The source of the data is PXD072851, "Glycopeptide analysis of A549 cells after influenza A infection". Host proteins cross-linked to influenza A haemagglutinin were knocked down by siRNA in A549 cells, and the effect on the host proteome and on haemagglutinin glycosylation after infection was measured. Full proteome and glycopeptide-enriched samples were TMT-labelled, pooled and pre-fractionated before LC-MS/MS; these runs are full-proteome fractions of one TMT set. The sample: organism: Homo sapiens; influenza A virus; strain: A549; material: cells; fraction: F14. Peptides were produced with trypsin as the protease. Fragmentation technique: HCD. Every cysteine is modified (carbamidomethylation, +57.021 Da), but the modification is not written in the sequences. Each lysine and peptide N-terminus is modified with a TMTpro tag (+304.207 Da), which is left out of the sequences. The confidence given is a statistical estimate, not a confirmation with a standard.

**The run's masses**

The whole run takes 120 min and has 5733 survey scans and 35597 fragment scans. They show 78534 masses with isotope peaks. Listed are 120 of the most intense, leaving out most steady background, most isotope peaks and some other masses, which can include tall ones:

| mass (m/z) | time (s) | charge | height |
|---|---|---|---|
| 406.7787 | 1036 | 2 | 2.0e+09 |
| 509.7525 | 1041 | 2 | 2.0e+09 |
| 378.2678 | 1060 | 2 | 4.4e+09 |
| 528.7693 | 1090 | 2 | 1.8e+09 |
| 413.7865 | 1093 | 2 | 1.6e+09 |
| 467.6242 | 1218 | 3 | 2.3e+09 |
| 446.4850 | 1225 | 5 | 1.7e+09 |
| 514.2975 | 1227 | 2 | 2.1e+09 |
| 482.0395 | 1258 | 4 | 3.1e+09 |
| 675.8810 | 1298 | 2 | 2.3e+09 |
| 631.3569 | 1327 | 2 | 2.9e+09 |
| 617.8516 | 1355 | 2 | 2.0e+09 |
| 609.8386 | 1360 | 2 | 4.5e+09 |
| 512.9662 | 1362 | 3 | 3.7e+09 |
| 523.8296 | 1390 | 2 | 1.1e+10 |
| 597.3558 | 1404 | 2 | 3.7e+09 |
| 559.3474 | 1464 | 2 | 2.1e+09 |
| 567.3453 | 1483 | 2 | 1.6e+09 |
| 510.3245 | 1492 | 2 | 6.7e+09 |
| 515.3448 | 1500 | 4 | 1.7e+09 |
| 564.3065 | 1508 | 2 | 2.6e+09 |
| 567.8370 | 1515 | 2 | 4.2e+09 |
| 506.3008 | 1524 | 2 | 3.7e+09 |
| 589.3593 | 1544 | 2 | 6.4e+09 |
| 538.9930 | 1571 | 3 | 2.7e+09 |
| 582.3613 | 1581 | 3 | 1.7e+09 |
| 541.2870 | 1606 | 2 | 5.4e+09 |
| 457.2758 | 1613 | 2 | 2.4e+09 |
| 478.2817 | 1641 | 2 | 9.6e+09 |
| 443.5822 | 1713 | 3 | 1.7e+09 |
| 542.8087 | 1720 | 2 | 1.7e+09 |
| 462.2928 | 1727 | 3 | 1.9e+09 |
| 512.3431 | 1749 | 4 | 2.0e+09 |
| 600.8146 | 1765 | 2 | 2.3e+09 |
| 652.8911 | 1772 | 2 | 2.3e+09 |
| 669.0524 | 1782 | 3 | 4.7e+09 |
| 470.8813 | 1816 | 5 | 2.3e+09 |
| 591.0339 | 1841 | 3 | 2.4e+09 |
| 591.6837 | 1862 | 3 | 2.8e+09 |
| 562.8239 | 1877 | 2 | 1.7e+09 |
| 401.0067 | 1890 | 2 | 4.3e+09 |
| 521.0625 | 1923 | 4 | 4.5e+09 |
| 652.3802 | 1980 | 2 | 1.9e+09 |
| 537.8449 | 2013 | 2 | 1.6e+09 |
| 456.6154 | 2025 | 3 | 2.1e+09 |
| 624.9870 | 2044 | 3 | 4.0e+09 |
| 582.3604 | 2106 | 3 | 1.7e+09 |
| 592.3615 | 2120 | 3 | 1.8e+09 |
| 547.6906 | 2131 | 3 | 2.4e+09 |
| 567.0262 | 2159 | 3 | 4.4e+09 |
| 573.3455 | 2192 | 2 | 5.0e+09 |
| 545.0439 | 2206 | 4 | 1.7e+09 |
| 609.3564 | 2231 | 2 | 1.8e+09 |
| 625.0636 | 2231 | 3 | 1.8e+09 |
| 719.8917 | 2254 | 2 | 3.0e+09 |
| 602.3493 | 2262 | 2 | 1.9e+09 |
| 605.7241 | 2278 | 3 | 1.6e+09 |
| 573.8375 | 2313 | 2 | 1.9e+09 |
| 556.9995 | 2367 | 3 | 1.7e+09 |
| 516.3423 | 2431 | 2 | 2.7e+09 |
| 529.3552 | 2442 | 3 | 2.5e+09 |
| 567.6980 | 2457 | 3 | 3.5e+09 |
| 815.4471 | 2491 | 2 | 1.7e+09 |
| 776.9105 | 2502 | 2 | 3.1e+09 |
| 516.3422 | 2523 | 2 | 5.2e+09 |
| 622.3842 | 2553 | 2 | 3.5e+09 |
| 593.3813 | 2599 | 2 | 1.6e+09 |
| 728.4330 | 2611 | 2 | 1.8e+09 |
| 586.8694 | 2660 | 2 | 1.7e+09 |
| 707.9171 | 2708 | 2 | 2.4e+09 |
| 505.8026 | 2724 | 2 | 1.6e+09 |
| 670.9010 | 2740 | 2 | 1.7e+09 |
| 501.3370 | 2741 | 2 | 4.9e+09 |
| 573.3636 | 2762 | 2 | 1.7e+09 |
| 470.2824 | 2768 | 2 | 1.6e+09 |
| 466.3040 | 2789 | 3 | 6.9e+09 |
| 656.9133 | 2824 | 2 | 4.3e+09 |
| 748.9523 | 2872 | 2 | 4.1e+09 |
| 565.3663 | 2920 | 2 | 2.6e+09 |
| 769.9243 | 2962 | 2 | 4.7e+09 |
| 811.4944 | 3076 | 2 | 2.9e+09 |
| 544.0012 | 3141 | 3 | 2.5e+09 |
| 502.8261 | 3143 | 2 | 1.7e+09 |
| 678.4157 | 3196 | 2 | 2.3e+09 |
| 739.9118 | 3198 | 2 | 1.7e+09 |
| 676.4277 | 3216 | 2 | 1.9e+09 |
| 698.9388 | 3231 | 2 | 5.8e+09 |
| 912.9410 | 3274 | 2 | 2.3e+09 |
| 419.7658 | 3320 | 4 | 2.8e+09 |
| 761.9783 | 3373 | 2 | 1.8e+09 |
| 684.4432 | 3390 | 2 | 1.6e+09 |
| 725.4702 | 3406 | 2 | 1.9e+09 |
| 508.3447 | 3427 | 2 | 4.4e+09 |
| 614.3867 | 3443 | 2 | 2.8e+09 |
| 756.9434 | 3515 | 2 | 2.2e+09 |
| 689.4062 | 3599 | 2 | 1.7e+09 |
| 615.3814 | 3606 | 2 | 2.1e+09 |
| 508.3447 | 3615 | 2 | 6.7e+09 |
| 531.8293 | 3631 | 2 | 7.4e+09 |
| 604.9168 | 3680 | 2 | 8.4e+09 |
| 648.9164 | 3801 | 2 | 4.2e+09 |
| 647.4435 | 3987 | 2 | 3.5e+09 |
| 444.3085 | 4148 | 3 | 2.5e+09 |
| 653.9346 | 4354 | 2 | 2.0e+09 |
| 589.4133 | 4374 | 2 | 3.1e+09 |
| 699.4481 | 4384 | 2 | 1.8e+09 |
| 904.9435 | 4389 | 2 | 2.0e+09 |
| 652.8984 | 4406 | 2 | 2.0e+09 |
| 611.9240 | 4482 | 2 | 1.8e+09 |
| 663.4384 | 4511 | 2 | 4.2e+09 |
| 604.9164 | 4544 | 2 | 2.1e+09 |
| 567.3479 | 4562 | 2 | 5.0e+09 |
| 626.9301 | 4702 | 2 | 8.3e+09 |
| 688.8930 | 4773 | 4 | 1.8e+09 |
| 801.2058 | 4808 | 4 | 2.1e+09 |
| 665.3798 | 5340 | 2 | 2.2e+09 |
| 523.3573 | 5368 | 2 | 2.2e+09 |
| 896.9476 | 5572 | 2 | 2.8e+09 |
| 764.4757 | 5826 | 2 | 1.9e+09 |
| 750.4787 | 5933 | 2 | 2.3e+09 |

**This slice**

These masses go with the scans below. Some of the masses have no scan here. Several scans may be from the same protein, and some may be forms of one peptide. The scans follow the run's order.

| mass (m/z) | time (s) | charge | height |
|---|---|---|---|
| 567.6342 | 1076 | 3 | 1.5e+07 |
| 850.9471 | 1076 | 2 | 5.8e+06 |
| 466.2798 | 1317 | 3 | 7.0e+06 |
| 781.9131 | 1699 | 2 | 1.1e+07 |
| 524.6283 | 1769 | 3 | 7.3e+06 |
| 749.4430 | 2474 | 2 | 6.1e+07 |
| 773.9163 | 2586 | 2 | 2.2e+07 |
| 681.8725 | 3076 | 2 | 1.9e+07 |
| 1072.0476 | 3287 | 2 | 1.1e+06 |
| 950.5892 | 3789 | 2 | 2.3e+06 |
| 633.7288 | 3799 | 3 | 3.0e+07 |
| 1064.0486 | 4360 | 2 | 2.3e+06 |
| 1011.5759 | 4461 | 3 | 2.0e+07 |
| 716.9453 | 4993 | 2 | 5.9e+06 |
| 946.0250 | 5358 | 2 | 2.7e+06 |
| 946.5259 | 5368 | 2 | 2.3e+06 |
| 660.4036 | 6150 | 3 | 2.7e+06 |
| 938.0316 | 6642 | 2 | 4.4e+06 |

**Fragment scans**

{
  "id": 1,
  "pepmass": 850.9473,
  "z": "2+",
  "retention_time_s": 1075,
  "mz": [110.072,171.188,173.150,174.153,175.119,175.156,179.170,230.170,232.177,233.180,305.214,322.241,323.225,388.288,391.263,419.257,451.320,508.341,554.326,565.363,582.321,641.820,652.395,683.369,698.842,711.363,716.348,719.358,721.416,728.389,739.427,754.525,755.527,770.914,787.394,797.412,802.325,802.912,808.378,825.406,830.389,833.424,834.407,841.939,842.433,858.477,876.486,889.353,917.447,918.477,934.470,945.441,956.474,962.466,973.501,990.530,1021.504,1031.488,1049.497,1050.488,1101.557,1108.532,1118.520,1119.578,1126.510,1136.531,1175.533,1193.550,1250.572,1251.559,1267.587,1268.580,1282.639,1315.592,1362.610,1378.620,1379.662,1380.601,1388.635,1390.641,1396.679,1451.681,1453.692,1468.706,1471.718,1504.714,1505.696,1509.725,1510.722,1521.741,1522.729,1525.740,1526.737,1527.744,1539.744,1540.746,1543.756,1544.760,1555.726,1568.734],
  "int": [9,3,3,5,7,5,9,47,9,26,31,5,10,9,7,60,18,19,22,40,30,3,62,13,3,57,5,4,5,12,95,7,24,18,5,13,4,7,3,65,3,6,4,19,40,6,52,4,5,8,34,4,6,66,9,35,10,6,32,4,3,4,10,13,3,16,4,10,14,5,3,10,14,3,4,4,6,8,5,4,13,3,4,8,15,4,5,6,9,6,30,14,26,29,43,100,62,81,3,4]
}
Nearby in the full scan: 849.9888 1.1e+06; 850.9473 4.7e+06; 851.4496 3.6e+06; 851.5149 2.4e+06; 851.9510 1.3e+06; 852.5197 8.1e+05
Identified fragments: 451.320 -> y1, 508.341 -> y2, 565.363 -> y3, 652.395 -> y4, 739.427 -> y5, 876.486 -> y6, 990.530 -> y7, 1119.578 -> y8, 1282.639 -> y9, 641.820 -> y9^2, 419.257 -> b1, 582.321 -> b2, 711.363 -> b3, 825.406 -> b4, 962.466 -> b5, 1049.497 -> b6, 1136.531 -> b7, 1193.550 -> b8, 1250.572 -> b9, 721.416 -> y5-18, 858.477 -> y6-18, 973.501 -> y7-17, 1101.557 -> y8-18, 808.378 -> b4-17, 945.441 -> b5-17, 1031.488 -> b6-18, 1118.520 -> b7-18, 1175.533 -> b8-18, 391.263 -> a1, 554.326 -> a2, 683.369 -> a3, 797.412 -> a4, 934.470 -> a5, 1021.504 -> a6, 1108.532 -> a7, 841.939 -> precursor-18^2, 842.433 -> precursor-17^2, 110.072 -> imm H, 305.214 -> tag ion
Best candidate: NYENHSSGGK - 99%

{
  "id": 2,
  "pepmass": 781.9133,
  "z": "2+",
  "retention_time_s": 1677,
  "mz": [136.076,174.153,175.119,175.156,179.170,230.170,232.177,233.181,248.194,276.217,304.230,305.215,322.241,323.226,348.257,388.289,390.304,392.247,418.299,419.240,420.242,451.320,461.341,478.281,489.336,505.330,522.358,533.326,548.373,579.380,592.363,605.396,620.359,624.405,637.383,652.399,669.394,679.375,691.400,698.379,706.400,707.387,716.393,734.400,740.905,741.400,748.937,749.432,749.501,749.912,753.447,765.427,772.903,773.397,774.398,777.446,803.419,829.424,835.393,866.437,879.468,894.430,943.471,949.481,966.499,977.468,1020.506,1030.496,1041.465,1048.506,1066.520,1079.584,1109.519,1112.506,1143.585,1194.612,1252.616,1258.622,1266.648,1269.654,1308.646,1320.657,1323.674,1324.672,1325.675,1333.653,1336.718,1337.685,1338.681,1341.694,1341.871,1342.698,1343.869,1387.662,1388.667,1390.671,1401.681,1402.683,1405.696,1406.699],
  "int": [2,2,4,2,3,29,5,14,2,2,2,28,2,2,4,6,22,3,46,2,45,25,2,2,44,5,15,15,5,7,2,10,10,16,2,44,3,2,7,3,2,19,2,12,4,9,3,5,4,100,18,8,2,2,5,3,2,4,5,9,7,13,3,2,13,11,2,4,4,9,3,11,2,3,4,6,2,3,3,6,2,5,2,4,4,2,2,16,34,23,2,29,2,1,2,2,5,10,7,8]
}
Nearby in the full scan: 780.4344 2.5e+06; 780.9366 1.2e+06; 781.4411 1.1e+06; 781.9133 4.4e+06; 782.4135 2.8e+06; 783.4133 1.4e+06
Identified fragments: 451.320 -> y1, 522.358 -> y2, 669.394 -> y3, 829.424 -> y4, 943.471 -> y5, 1030.496 -> y6, 1143.585 -> y7, 420.242 -> b1, 533.326 -> b2, 620.359 -> b3, 734.400 -> b4, 894.430 -> b5, 1041.465 -> b6, 1112.506 -> b7, 605.396 -> y3-64, 765.427 -> y4-64, 879.468 -> y5-64, 966.499 -> y6-64, 1079.584 -> y7-64, 716.393 -> b4-18, 977.468 -> b6-64, 1048.506 -> b7-64, 392.247 -> a1, 505.330 -> a2, 592.363 -> a3, 866.437 -> a5, 749.912 -> precursor-64^2, 772.903 -> precursor-18^2, 773.397 -> precursor-17^2, 305.215 -> tag ion
Best candidate: DISNCM[+15.9949]AK - 99%

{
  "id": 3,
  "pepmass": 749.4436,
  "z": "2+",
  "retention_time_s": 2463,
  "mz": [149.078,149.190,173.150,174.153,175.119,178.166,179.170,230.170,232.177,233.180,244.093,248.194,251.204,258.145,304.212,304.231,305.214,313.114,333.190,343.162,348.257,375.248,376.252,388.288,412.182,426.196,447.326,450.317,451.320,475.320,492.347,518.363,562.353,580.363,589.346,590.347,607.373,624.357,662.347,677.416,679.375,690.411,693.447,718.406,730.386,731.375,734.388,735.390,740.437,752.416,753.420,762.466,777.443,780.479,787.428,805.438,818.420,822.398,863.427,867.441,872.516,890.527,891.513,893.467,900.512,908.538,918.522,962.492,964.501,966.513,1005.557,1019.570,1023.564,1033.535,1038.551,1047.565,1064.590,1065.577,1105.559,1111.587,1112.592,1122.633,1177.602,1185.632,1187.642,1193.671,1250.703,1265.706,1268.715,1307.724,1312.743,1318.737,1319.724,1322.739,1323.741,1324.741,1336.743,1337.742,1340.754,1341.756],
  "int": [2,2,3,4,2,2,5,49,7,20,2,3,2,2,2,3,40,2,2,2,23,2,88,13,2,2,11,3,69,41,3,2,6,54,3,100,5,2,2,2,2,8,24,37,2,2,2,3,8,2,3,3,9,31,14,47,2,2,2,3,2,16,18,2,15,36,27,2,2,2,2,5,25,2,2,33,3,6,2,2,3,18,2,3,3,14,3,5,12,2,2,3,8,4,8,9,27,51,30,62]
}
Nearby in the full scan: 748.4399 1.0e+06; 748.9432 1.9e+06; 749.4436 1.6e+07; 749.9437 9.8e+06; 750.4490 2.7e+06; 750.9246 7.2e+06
Identified fragments: 451.320 -> y1, 580.363 -> y2, 693.447 -> y3, 780.479 -> y4, 908.538 -> y5, 1023.564 -> y6, 1122.633 -> y7, 376.252 -> b1, 475.320 -> b2, 590.347 -> b3, 718.406 -> b4, 805.438 -> b5, 918.522 -> b6, 1047.565 -> b7, 762.466 -> y4-18, 890.527 -> y5-18, 891.513 -> y5-17, 1005.557 -> y6-18, 787.428 -> b5-18, 900.512 -> b6-18, 348.257 -> a1, 447.326 -> a2, 562.353 -> a3, 690.411 -> a4, 777.443 -> a5, 1019.570 -> a7, 740.437 -> precursor-18^2, 244.093 -> DQ internal, 343.162 -> VDQ internal, 305.214 -> tag ion
Best candidate: AVDQSIEK - 99%

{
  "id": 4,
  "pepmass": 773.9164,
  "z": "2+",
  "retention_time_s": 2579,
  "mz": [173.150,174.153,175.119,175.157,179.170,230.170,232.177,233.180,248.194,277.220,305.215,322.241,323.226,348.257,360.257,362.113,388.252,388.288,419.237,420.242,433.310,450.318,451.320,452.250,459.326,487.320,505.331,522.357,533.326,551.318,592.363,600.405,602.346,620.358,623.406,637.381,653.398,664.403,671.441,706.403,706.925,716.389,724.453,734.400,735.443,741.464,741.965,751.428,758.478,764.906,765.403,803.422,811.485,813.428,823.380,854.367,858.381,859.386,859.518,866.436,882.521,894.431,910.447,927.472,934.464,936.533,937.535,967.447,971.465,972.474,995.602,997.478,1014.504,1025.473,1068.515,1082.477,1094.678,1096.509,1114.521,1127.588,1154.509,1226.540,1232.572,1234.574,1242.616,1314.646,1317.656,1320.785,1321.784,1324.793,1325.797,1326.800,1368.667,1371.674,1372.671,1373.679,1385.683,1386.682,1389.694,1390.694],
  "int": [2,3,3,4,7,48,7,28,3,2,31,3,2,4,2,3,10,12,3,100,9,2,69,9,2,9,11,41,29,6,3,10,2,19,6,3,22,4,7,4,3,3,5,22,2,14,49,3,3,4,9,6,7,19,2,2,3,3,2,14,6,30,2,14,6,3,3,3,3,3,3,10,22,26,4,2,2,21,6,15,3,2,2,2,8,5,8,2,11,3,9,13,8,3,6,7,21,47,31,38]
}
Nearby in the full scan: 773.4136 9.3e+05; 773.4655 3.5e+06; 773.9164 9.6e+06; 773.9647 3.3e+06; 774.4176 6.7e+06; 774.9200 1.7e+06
Compared with scan 2, this peptide measures about 15.99 Da lighter. Recurring here: that scan's b1, b2, b3, b4, b5, y1 and y2. Moved by the same mass: scan 2's b6 to 1025.473, b7 to 1096.509, y3 to 653.398, y4 to 813.428, y5 to 927.472.
Identified fragments: 451.320 -> y1, 522.357 -> y2, 653.398 -> y3, 813.428 -> y4, 927.472 -> y5, 1014.504 -> y6, 1127.588 -> y7, 420.242 -> b1, 533.326 -> b2, 620.358 -> b3, 734.400 -> b4, 894.431 -> b5, 1025.473 -> b6, 1096.509 -> b7, 433.310 -> y1-18, 910.447 -> y5-17, 997.478 -> y6-17, 602.346 -> b3-18, 716.389 -> b4-18, 505.331 -> a2, 592.363 -> a3, 706.403 -> a4, 866.436 -> a5, 1068.515 -> a7, 764.906 -> precursor-18^2, 765.403 -> precursor-17^2, 362.113 -> SNC internal, 305.215 -> tag ion
Best candidate: DISNCMAK - 99%
Looks chimeric with: M[+15.9949]VLASTTAK [z=2] - 551.318 -> b2, 623.406 -> y3, 664.403 -> b3, 724.453 -> y4, 735.443 -> b4, 811.485 -> y5, 882.521 -> y6, 995.602 -> y7, 1094.678 -> y8

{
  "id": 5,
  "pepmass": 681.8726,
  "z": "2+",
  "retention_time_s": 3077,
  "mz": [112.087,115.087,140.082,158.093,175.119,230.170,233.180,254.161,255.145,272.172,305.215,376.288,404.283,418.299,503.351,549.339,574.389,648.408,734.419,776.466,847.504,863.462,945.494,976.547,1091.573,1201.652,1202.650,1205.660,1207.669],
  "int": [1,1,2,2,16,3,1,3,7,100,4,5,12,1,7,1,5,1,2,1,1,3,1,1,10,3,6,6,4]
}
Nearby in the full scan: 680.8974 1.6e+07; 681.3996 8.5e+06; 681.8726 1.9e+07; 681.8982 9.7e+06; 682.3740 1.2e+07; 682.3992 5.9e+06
Identified fragments: 175.119 -> y1, 272.172 -> y2, 404.283 -> b1, 503.351 -> b2, 574.389 -> b3, 734.419 -> b4, 863.462 -> b5, 976.547 -> b6, 1091.573 -> b7, 158.093 -> y1-17, 254.161 -> y2-18, 255.145 -> y2-17, 376.288 -> a1, 112.087 -> imm R-17, 305.215 -> tag ion
Best candidate: VVACELDPR - 99%
Looks chimeric with: LMVQAVNQR [z=2] - 549.339 -> b2, 648.408 -> b3, 776.466 -> b4, 847.504 -> b5, 945.494 -> y8

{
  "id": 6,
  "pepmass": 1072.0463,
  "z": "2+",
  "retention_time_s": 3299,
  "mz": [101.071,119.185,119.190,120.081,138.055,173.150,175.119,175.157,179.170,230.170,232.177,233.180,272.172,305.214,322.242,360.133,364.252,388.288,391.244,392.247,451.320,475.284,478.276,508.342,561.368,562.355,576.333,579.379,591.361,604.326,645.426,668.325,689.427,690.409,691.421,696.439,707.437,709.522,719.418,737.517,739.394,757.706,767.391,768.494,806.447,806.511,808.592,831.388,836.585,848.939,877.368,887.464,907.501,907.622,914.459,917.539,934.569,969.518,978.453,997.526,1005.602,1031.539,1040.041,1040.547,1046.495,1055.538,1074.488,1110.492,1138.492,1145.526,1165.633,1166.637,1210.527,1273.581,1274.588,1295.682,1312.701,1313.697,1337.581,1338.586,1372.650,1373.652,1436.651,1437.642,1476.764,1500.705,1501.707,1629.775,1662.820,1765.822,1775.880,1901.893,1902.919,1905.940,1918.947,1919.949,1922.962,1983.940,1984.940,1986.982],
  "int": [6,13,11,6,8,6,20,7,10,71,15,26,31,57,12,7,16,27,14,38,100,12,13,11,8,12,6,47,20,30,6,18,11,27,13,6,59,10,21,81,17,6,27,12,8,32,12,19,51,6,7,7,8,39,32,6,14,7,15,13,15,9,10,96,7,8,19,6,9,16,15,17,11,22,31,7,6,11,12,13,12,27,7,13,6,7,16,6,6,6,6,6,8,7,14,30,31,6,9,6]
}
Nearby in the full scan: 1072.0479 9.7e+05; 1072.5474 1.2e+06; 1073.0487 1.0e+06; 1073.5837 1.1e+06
Identified fragments: 451.320 -> y1, 579.379 -> y2, 707.437 -> y3, 806.511 -> y4, 934.569 -> y5, 1005.602 -> y6, 1165.633 -> y7, 1312.701 -> y8, 392.247 -> b1, 668.325 -> b3, 831.388 -> b4, 978.453 -> b5, 1138.492 -> b6, 1337.581 -> b8, 1436.651 -> b9, 561.368 -> y2-18, 562.355 -> y2-17, 689.427 -> y3-18, 690.409 -> y3-17, 917.539 -> y5-17, 1295.682 -> y8-17, 475.284 -> b2-64, 604.326 -> b3-64, 767.391 -> b4-64, 914.459 -> b5-64, 1074.488 -> b6-64, 1145.526 -> b7-64, 1273.581 -> b8-64, 1372.650 -> b9-64, 1500.705 -> b10-64, 364.252 -> a1, 1110.492 -> a6, 1040.041 -> precursor-64^2, 360.133 -> CAQ internal, 101.071 -> imm Q, 120.081 -> imm F, 305.214 -> tag ion, 1166.637 -> y7 iso1, 1274.588 -> b8-64 iso1, 1338.586 -> b8 iso1
Best candidate: SM[+15.9949]EYFCAQVQQK - 99%

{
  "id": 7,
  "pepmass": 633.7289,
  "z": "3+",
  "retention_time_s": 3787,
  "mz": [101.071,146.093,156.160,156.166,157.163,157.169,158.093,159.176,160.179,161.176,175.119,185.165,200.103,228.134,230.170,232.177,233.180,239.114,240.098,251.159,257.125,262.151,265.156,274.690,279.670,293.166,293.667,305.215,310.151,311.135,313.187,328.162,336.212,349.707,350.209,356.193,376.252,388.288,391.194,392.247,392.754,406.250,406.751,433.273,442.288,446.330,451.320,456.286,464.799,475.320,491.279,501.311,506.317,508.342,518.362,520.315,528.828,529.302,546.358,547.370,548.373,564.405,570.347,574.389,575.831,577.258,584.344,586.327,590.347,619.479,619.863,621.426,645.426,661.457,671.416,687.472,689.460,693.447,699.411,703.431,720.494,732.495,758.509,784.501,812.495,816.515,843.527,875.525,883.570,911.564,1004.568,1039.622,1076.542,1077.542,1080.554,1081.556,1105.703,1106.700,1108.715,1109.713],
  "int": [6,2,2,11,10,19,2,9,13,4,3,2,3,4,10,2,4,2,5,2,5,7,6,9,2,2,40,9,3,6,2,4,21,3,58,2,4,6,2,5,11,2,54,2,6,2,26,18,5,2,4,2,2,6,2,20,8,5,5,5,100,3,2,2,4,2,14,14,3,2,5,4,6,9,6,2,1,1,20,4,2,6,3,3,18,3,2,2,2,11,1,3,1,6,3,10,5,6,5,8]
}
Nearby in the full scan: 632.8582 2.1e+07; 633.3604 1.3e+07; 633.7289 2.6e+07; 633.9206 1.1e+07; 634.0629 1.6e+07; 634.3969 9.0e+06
Identified fragments: 451.320 -> y1, 548.373 -> y2, 274.690 -> y2^2, 661.457 -> y3, 732.495 -> y4, 392.247 -> b1, 529.302 -> b2, 265.156 -> b2^2, 586.327 -> b3, 293.667 -> b3^2, 699.411 -> b4, 350.209 -> b4^2, 812.495 -> b5, 406.751 -> b5^2, 911.564 -> b6, 456.286 -> b6^2, 1039.622 -> b7, 520.315 -> b7^2, 584.344 -> b8^2, 619.863 -> b9^2, 843.527 -> y5-17, 575.831 -> b8-17^2, 501.311 -> a2, 671.416 -> a4, 784.501 -> a5, 883.570 -> a6, 200.103 -> QA internal, 228.134 -> VQ internal, 257.125 -> QQ internal, 313.187 -> QAL internal, 328.162 -> QQA internal, 356.193 -> VQQ internal, 101.071 -> imm Q, 305.215 -> tag ion
Best candidate: SHGLLVQQALPK - 99%

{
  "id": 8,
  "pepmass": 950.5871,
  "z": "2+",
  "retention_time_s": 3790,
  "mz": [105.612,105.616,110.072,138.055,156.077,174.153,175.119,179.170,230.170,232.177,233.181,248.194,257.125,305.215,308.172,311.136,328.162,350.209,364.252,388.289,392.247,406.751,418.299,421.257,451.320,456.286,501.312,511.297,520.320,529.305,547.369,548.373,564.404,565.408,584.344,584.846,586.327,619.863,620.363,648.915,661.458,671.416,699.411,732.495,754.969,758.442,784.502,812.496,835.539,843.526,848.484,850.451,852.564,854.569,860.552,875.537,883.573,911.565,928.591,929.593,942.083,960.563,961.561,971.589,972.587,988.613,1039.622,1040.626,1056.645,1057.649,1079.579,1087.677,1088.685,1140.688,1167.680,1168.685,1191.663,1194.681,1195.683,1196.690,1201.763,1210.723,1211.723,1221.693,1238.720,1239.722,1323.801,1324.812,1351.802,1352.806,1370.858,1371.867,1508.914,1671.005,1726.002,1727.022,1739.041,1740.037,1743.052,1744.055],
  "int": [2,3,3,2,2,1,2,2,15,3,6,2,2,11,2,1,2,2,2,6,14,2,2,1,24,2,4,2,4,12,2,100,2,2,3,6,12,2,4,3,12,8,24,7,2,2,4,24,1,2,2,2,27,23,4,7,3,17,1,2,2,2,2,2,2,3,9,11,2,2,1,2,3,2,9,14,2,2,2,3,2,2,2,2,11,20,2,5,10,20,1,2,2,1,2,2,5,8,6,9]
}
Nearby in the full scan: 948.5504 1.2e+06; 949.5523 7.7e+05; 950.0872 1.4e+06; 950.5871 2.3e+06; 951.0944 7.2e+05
Identified fragments: 451.320 -> y1, 548.373 -> y2, 661.458 -> y3, 732.495 -> y4, 860.552 -> y5, 988.613 -> y6, 1087.677 -> y7, 1370.858 -> y10, 392.247 -> b1, 529.305 -> b2, 586.327 -> b3, 699.411 -> b4, 812.496 -> b5, 911.565 -> b6, 456.286 -> b6^2, 1039.622 -> b7, 520.320 -> b7^2, 1167.680 -> b8, 584.344 -> b8^2, 1238.720 -> b9, 619.863 -> b9^2, 1351.802 -> b10, 843.526 -> y5-17, 971.589 -> y6-17, 648.915 -> y9-17^2, 511.297 -> b2-18, 1221.693 -> b9-17, 364.252 -> a1, 501.312 -> a2, 671.416 -> a4, 784.502 -> a5, 883.573 -> a6, 1210.723 -> a9, 1323.801 -> a10, 257.125 -> QQ internal, 308.172 -> HGL internal, 328.162 -> QQA internal, 421.257 -> HGLL internal, 110.072 -> imm H, 305.215 -> tag ion, 584.846 -> b8^2 iso1, 620.363 -> b9^2 iso1, 972.587 -> y6-17 iso1, 1040.626 -> b7 iso1, 1088.685 -> y7 iso1, 1168.685 -> b8 iso1, 1211.723 -> a9 iso1, 1239.722 -> b9 iso1, 1324.812 -> a10 iso1, 1352.806 -> b10 iso1, 1371.867 -> y10 iso1
Best candidate: SHGLLVQQALPK via the M+1 peak - 99%

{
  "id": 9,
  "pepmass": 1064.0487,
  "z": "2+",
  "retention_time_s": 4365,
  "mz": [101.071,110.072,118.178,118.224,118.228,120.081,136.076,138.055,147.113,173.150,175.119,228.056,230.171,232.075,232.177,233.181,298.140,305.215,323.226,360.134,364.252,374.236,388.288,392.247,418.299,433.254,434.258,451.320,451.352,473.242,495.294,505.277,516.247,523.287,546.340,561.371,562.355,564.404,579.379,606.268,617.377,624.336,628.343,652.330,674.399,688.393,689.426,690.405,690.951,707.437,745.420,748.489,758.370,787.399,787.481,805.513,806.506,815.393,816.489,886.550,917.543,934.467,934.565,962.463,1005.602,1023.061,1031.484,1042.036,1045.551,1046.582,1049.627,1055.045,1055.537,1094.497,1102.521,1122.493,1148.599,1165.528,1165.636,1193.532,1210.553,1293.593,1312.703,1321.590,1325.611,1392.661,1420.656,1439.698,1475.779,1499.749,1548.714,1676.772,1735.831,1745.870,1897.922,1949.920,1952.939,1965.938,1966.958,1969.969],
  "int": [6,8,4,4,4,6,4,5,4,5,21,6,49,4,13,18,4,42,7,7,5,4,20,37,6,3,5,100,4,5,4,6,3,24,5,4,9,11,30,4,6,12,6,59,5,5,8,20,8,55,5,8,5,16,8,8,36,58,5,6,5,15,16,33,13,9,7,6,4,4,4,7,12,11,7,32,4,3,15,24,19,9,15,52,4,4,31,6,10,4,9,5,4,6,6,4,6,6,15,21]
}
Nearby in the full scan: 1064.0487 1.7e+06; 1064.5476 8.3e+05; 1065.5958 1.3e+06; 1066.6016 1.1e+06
Against scan 6, this peptide measures about 16.00 Da lighter. Recurring here: that scan's y1, y2, y3, y4, y5, y6, y7 and y8. Moved by the same mass: scan 6's b3 to 652.330, b4 to 815.393, b5 to 962.463, b6 to 1122.493, b8 to 1321.590.
Identified fragments: 451.320 -> y1, 579.379 -> y2, 707.437 -> y3, 806.506 -> y4, 934.565 -> y5, 1005.602 -> y6, 1165.636 -> y7, 1312.703 -> y8, 392.247 -> b1, 523.287 -> b2, 652.330 -> b3, 815.393 -> b4, 962.463 -> b5, 1122.493 -> b6, 1193.532 -> b7, 1321.590 -> b8, 1420.656 -> b9, 1548.714 -> b10, 1676.772 -> b11, 561.371 -> y2-18, 562.355 -> y2-17, 689.426 -> y3-18, 690.405 -> y3-17, 917.543 -> y5-17, 1148.599 -> y7-17, 505.277 -> b2-18, 364.252 -> a1, 495.294 -> a2, 624.336 -> a3, 787.399 -> a4, 934.467 -> a5, 1094.497 -> a6, 1165.528 -> a7, 1293.593 -> a8, 1392.661 -> a9, 1055.045 -> precursor-18^2, 1055.537 -> precursor-17^2, 232.075 -> CA internal, 360.134 -> CAQ internal, 101.071 -> imm Q, 120.081 -> imm F, 136.076 -> imm Y, 305.215 -> tag ion
Best candidate: SMEYFCAQVQQK - 99%

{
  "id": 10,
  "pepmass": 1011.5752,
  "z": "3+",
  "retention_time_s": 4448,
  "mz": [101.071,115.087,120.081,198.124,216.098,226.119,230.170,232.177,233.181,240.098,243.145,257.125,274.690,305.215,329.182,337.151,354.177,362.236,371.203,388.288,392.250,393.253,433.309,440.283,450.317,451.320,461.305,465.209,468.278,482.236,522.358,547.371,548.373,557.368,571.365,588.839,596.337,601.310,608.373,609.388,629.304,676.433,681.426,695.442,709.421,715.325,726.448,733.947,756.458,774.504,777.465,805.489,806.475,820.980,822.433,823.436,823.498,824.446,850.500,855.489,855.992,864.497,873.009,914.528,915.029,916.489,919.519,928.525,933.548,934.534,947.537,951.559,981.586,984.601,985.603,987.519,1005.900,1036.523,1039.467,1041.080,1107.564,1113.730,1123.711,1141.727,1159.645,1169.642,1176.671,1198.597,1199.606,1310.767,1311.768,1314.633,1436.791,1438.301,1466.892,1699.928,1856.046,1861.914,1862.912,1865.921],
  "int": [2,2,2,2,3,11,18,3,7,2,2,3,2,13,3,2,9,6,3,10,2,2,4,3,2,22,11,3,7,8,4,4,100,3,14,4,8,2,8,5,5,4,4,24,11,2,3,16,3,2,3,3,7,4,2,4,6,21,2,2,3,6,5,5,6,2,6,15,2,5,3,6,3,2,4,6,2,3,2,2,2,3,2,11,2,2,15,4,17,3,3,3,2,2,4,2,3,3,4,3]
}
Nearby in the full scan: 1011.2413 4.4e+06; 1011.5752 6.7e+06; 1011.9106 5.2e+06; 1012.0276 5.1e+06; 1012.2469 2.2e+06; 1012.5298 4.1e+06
Identified fragments: 451.320 -> y1, 548.373 -> y2, 274.690 -> y2^2, 695.442 -> y3, 823.498 -> y4, 951.559 -> y5, 1176.671 -> y7, 588.839 -> y7^2, 362.236 -> b1, 461.305 -> b2, 608.373 -> b3, 709.421 -> b4, 1141.727 -> b5, 571.365 -> b5^2, 676.433 -> b7^2, 1466.892 -> b8, 733.947 -> b8^2, 777.465 -> b9^2, 820.980 -> b10^2, 864.497 -> b11^2, 1856.046 -> b12, 928.525 -> b12^2, 1041.080 -> b14^2, 805.489 -> y4-18, 806.475 -> y4-17, 934.534 -> y5-17, 1159.645 -> y7-17, 1123.711 -> b5-18, 855.489 -> b11-18^2, 919.519 -> b12-18^2, 433.309 -> a2, 681.426 -> a4, 1113.730 -> a5, 198.124 -> QP-28 internal, 216.098 -> SQ internal, 226.119 -> QP internal, 257.125 -> QQ internal, 354.177 -> QPQ internal, 482.236 -> QPQQ internal, 629.304 -> PQQQF internal, 101.071 -> imm Q, 120.081 -> imm F, 305.215 -> tag ion, 855.992 -> b11-18^2 iso1
Best candidate: GVFTKPIDSSSQPQQQFPK via the M+1 peak - 99%

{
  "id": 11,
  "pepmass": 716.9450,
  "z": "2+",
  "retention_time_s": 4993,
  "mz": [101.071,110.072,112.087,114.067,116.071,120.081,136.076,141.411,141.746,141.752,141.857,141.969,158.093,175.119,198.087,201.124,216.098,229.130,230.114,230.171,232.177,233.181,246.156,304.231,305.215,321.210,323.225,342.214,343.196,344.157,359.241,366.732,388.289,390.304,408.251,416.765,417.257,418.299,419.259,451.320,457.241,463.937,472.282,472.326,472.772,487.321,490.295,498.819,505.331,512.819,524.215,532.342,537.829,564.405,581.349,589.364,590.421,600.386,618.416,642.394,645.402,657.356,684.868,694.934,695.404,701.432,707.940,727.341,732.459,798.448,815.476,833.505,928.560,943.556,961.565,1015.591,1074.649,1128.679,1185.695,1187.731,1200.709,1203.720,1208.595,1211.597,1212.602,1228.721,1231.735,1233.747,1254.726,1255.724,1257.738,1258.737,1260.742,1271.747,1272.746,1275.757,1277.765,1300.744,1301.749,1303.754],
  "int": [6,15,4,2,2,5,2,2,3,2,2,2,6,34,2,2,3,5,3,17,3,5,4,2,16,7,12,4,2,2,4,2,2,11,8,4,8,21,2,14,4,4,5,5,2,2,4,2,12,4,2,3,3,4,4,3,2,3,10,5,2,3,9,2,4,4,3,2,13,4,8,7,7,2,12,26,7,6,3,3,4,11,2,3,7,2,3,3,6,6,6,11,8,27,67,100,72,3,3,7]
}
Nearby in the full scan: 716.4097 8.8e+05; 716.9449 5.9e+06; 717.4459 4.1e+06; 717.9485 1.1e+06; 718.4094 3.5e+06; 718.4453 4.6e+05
Identified fragments: 175.119 -> y1, 246.156 -> y2, 359.241 -> y3, 472.326 -> y4, 600.386 -> y5, 701.432 -> y6, 815.476 -> y7, 928.560 -> y8, 1015.591 -> y9, 418.299 -> b1, 505.331 -> b2, 618.416 -> b3, 732.459 -> b4, 833.505 -> b5, 961.565 -> b6, 1074.649 -> b7, 1187.731 -> b8, 158.093 -> y1-17, 229.130 -> y2-17, 342.214 -> y3-17, 798.448 -> y7-17, 487.321 -> b2-18, 943.556 -> b6-18, 390.304 -> a1, 590.421 -> a3, 707.940 -> precursor-18^2, 343.196 -> TQL internal, 344.157 -> NTQ internal, 457.241 -> INTQ internal, 101.071 -> imm Q, 112.087 -> imm R-17, 305.215 -> tag ion
Best candidate: LSINTQLLAR - 99%

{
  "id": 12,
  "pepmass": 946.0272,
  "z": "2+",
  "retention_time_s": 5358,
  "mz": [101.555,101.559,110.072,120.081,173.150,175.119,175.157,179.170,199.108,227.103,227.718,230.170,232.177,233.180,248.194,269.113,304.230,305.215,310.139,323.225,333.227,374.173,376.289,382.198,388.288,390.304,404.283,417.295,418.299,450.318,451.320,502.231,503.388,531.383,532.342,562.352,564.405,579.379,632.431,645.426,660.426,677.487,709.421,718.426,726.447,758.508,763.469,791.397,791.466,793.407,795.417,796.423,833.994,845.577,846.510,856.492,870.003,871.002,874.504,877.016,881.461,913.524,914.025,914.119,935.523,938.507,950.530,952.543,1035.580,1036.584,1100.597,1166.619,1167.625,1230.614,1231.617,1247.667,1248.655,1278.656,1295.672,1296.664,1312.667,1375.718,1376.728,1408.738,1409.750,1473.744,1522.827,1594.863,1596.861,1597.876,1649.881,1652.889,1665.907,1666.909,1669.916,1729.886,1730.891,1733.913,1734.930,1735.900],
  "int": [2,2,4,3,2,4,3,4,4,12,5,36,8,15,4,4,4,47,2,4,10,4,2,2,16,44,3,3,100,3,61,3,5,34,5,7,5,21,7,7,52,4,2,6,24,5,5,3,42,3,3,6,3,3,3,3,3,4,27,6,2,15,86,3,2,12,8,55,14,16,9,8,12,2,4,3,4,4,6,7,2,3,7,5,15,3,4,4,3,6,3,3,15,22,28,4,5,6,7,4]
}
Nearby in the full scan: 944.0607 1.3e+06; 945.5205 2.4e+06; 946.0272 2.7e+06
Identified fragments: 451.320 -> y1, 579.379 -> y2, 726.447 -> y3, 952.543 -> y5, 1230.614 -> y7, 418.299 -> b1, 531.383 -> b2, 660.426 -> b3, 791.466 -> b4, 938.507 -> b5, 562.352 -> y2-17, 709.421 -> y3-17, 935.523 -> y5-17, 1035.580 -> y6-64, 1166.619 -> y7-64, 1295.672 -> y8-64, 1408.738 -> y9-64, 874.504 -> b5-64, 1100.597 -> b7-64, 1247.667 -> b8-64, 1375.718 -> b9-64, 390.304 -> a1, 503.388 -> a2, 632.431 -> a3, 763.469 -> a4, 913.524 -> precursor-64^2, 199.108 -> PE-28 internal, 227.103 -> PE internal, 374.173 -> IEM internal, 502.231 -> PEFQ internal, 120.081 -> imm F, 305.215 -> tag ion, 914.025 -> precursor-64^2 iso1, 1036.584 -> y6-64 iso1, 1167.625 -> y7-64 iso1, 1231.617 -> y7 iso1, 1296.664 -> y8-64 iso1, 1376.728 -> b9-64 iso1, 1409.750 -> y9-64 iso1
Best candidate: IIEMM[+15.9949]PEFQK via the M+1 peak - 99%

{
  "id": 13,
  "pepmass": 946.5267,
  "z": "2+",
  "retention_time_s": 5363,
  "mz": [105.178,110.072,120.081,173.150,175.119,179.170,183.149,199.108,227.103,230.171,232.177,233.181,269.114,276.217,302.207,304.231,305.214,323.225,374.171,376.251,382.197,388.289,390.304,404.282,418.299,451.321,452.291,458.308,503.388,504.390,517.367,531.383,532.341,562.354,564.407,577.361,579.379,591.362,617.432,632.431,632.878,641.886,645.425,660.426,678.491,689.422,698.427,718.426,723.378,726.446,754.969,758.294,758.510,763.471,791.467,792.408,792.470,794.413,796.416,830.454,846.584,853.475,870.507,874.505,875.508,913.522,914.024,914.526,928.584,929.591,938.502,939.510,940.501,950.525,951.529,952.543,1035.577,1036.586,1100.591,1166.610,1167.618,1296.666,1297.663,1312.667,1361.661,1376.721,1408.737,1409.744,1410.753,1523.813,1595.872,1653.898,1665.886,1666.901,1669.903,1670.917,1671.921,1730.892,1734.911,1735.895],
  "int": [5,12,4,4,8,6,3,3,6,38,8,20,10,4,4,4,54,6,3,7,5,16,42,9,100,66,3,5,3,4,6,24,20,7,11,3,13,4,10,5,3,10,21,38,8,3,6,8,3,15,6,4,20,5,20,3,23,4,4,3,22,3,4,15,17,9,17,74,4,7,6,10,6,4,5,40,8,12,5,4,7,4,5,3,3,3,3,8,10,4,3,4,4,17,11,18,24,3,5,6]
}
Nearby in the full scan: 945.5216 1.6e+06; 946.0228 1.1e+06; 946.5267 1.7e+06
Identified fragments: 451.321 -> y1, 579.379 -> y2, 726.446 -> y3, 952.543 -> y5, 418.299 -> b1, 531.383 -> b2, 660.426 -> b3, 791.467 -> b4, 938.502 -> b5, 562.354 -> y2-17, 1035.577 -> y6-64, 874.505 -> b5-64, 390.304 -> a1, 503.388 -> a2, 632.431 -> a3, 763.471 -> a4, 913.522 -> precursor-64^2, 374.171 -> PEF internal, 120.081 -> imm F, 305.214 -> tag ion, 504.390 -> a2 iso1, 792.470 -> b4 iso1, 875.508 -> b5-64 iso1, 914.024 -> precursor-64^2 iso1, 914.526 -> precursor-64^2 iso2, 939.510 -> b5 iso1, 1036.586 -> y6-64 iso1
Best candidate: IIEMM[+15.9949]PEFQK via the M+2 peak - 98%

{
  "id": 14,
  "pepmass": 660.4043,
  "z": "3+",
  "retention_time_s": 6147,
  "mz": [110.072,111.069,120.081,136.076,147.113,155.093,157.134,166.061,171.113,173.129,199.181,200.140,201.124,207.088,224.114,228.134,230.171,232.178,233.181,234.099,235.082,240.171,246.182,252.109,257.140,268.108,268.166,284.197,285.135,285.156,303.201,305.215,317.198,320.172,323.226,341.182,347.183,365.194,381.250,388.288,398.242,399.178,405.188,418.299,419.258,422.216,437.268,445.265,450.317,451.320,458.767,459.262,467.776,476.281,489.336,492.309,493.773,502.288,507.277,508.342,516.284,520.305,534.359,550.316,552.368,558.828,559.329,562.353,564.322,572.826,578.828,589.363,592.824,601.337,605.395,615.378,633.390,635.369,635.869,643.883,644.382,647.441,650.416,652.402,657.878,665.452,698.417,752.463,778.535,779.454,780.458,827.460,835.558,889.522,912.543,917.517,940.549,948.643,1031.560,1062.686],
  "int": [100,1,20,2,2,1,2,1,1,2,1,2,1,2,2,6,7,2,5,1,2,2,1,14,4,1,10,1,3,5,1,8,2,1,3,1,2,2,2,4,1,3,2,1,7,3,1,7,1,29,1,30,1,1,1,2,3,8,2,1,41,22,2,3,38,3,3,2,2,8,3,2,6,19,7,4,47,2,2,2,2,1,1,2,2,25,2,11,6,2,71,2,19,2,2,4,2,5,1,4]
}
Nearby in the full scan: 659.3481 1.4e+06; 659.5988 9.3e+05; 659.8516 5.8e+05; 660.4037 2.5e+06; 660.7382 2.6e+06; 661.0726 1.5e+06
Identified fragments: 451.320 -> y1, 552.368 -> y2, 665.452 -> y3, 778.535 -> y4, 835.558 -> y5, 948.643 -> y6, 1062.686 -> y7, 419.258 -> b1, 520.305 -> b2, 633.390 -> b3, 780.458 -> b4, 917.517 -> b5, 459.262 -> b5^2, 1031.560 -> b6, 516.284 -> b6^2, 572.826 -> b7^2, 601.337 -> b8^2, 657.878 -> b9^2, 534.359 -> y2-18, 647.441 -> y3-18, 615.378 -> b3-18, 507.277 -> b6-18^2, 592.824 -> b8-17^2, 492.309 -> a2, 605.395 -> a3, 752.463 -> a4, 889.522 -> a5, 171.113 -> LG internal, 200.140 -> NL-28 internal, 224.114 -> HN-28 internal, 228.134 -> NL internal, 252.109 -> HN internal, 257.140 -> FH-28 internal, 284.197 -> LGL internal, 285.135 -> FH internal, 285.156 -> NLG internal, 365.194 -> HNL internal, 398.242 -> NLGL internal, 399.178 -> FHN internal, 422.216 -> HNLG internal, 110.072 -> imm H, 120.081 -> imm F, 305.215 -> tag ion
Best candidate: NTLFHNLGLLTK - 99%

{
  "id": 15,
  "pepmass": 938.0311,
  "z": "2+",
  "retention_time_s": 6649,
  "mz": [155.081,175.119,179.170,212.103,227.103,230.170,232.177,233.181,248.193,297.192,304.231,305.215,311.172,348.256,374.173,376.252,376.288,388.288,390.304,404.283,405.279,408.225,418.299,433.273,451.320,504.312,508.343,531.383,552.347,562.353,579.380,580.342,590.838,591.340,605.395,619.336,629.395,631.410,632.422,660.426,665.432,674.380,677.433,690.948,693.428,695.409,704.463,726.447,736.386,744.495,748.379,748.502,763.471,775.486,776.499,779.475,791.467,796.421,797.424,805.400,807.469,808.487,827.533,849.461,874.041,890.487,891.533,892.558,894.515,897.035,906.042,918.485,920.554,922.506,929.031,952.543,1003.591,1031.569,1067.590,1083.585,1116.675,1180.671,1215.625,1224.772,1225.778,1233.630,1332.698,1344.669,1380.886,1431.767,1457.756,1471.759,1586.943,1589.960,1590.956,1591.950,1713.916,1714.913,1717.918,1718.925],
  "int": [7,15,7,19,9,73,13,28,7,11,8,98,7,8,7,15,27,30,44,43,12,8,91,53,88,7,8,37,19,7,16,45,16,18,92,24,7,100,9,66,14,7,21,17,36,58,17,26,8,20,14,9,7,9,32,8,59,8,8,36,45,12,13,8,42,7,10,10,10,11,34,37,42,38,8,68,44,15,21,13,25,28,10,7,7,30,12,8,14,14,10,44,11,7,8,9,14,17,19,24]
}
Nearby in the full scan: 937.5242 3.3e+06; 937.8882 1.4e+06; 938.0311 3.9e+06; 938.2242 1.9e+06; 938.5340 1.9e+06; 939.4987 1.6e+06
Identified fragments: 451.320 -> y1, 579.380 -> y2, 726.447 -> y3, 952.543 -> y5, 1083.585 -> y6, 418.299 -> b1, 531.383 -> b2, 660.426 -> b3, 791.467 -> b4, 922.506 -> b5, 562.353 -> y2-17, 390.304 -> a1, 763.471 -> a4, 894.515 -> a5, 374.173 -> IEM internal, 305.215 -> tag ion
Best candidate: IIEMMPEFQK via the M+1 peak - 99%

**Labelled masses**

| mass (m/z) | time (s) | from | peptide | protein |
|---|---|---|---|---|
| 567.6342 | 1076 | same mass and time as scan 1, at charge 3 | NYENHSSGGK | CEMIP2 |
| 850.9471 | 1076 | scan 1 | NYENHSSGGK | CEMIP2 |
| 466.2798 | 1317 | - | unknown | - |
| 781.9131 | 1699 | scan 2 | DISNCM[+15.9949]AK | CEMIP2 |
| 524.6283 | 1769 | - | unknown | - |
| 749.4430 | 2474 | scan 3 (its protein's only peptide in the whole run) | AVDQSIEK | SCARB2 (rests on one peptide) |
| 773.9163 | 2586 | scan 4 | DISNCMAK | CEMIP2 |
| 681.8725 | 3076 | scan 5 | VVACELDPR | DIMT1 |
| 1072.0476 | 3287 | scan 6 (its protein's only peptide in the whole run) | SM[+15.9949]EYFCAQVQQK | CLASP2 (rests on one peptide) |
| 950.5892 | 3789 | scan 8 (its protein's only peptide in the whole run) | SHGLLVQQALPK via the M+1 peak | NT5C3A (rests on one peptide) |
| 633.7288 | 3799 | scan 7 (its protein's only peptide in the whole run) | SHGLLVQQALPK | NT5C3A (rests on one peptide) |
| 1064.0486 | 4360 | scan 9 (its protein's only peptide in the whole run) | SMEYFCAQVQQK | CLASP2 (rests on one peptide) |
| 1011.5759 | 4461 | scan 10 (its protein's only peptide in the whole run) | GVFTKPIDSSSQPQQQFPK via the M+1 peak | ZNF185 (rests on one peptide) |
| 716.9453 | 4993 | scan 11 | LSINTQLLAR | DIMT1 |
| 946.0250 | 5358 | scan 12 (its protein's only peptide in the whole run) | IIEMM[+15.9949]PEFQK via the M+1 peak | NT5C3A (rests on one peptide) |
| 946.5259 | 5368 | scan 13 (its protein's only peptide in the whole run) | IIEMM[+15.9949]PEFQK via the M+2 peak | NT5C3A (rests on one peptide) |
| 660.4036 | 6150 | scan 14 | NTLFHNLGLLTK | CEMIP2 |
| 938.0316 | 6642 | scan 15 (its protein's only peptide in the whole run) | IIEMMPEFQK via the M+1 peak | NT5C3A (rests on one peptide) |

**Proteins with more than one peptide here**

- Scans 1, 2, 4 and 14: 3 peptides of Cell surface hyaluronidase CEMIP2 (CEMIP2, Q9UHN6). These scans cover residues 367-376, 615-626 and 1162-1169 of its 1383 residues.
- Scans 5 and 11: 2 peptides of Dimethyladenosine transferase (DIMT1, Q9UNQ2). These scans cover residues 81-89 and 175-184 of its 313 residues.
- Scans 7, 8, 12, 13 and 15: 2 peptides of Cytosolic 5'-nucleotidase 3A (NT5C3A, Q9H0P0). These scans cover residues 48-57 and 156-167 of its 336 residues.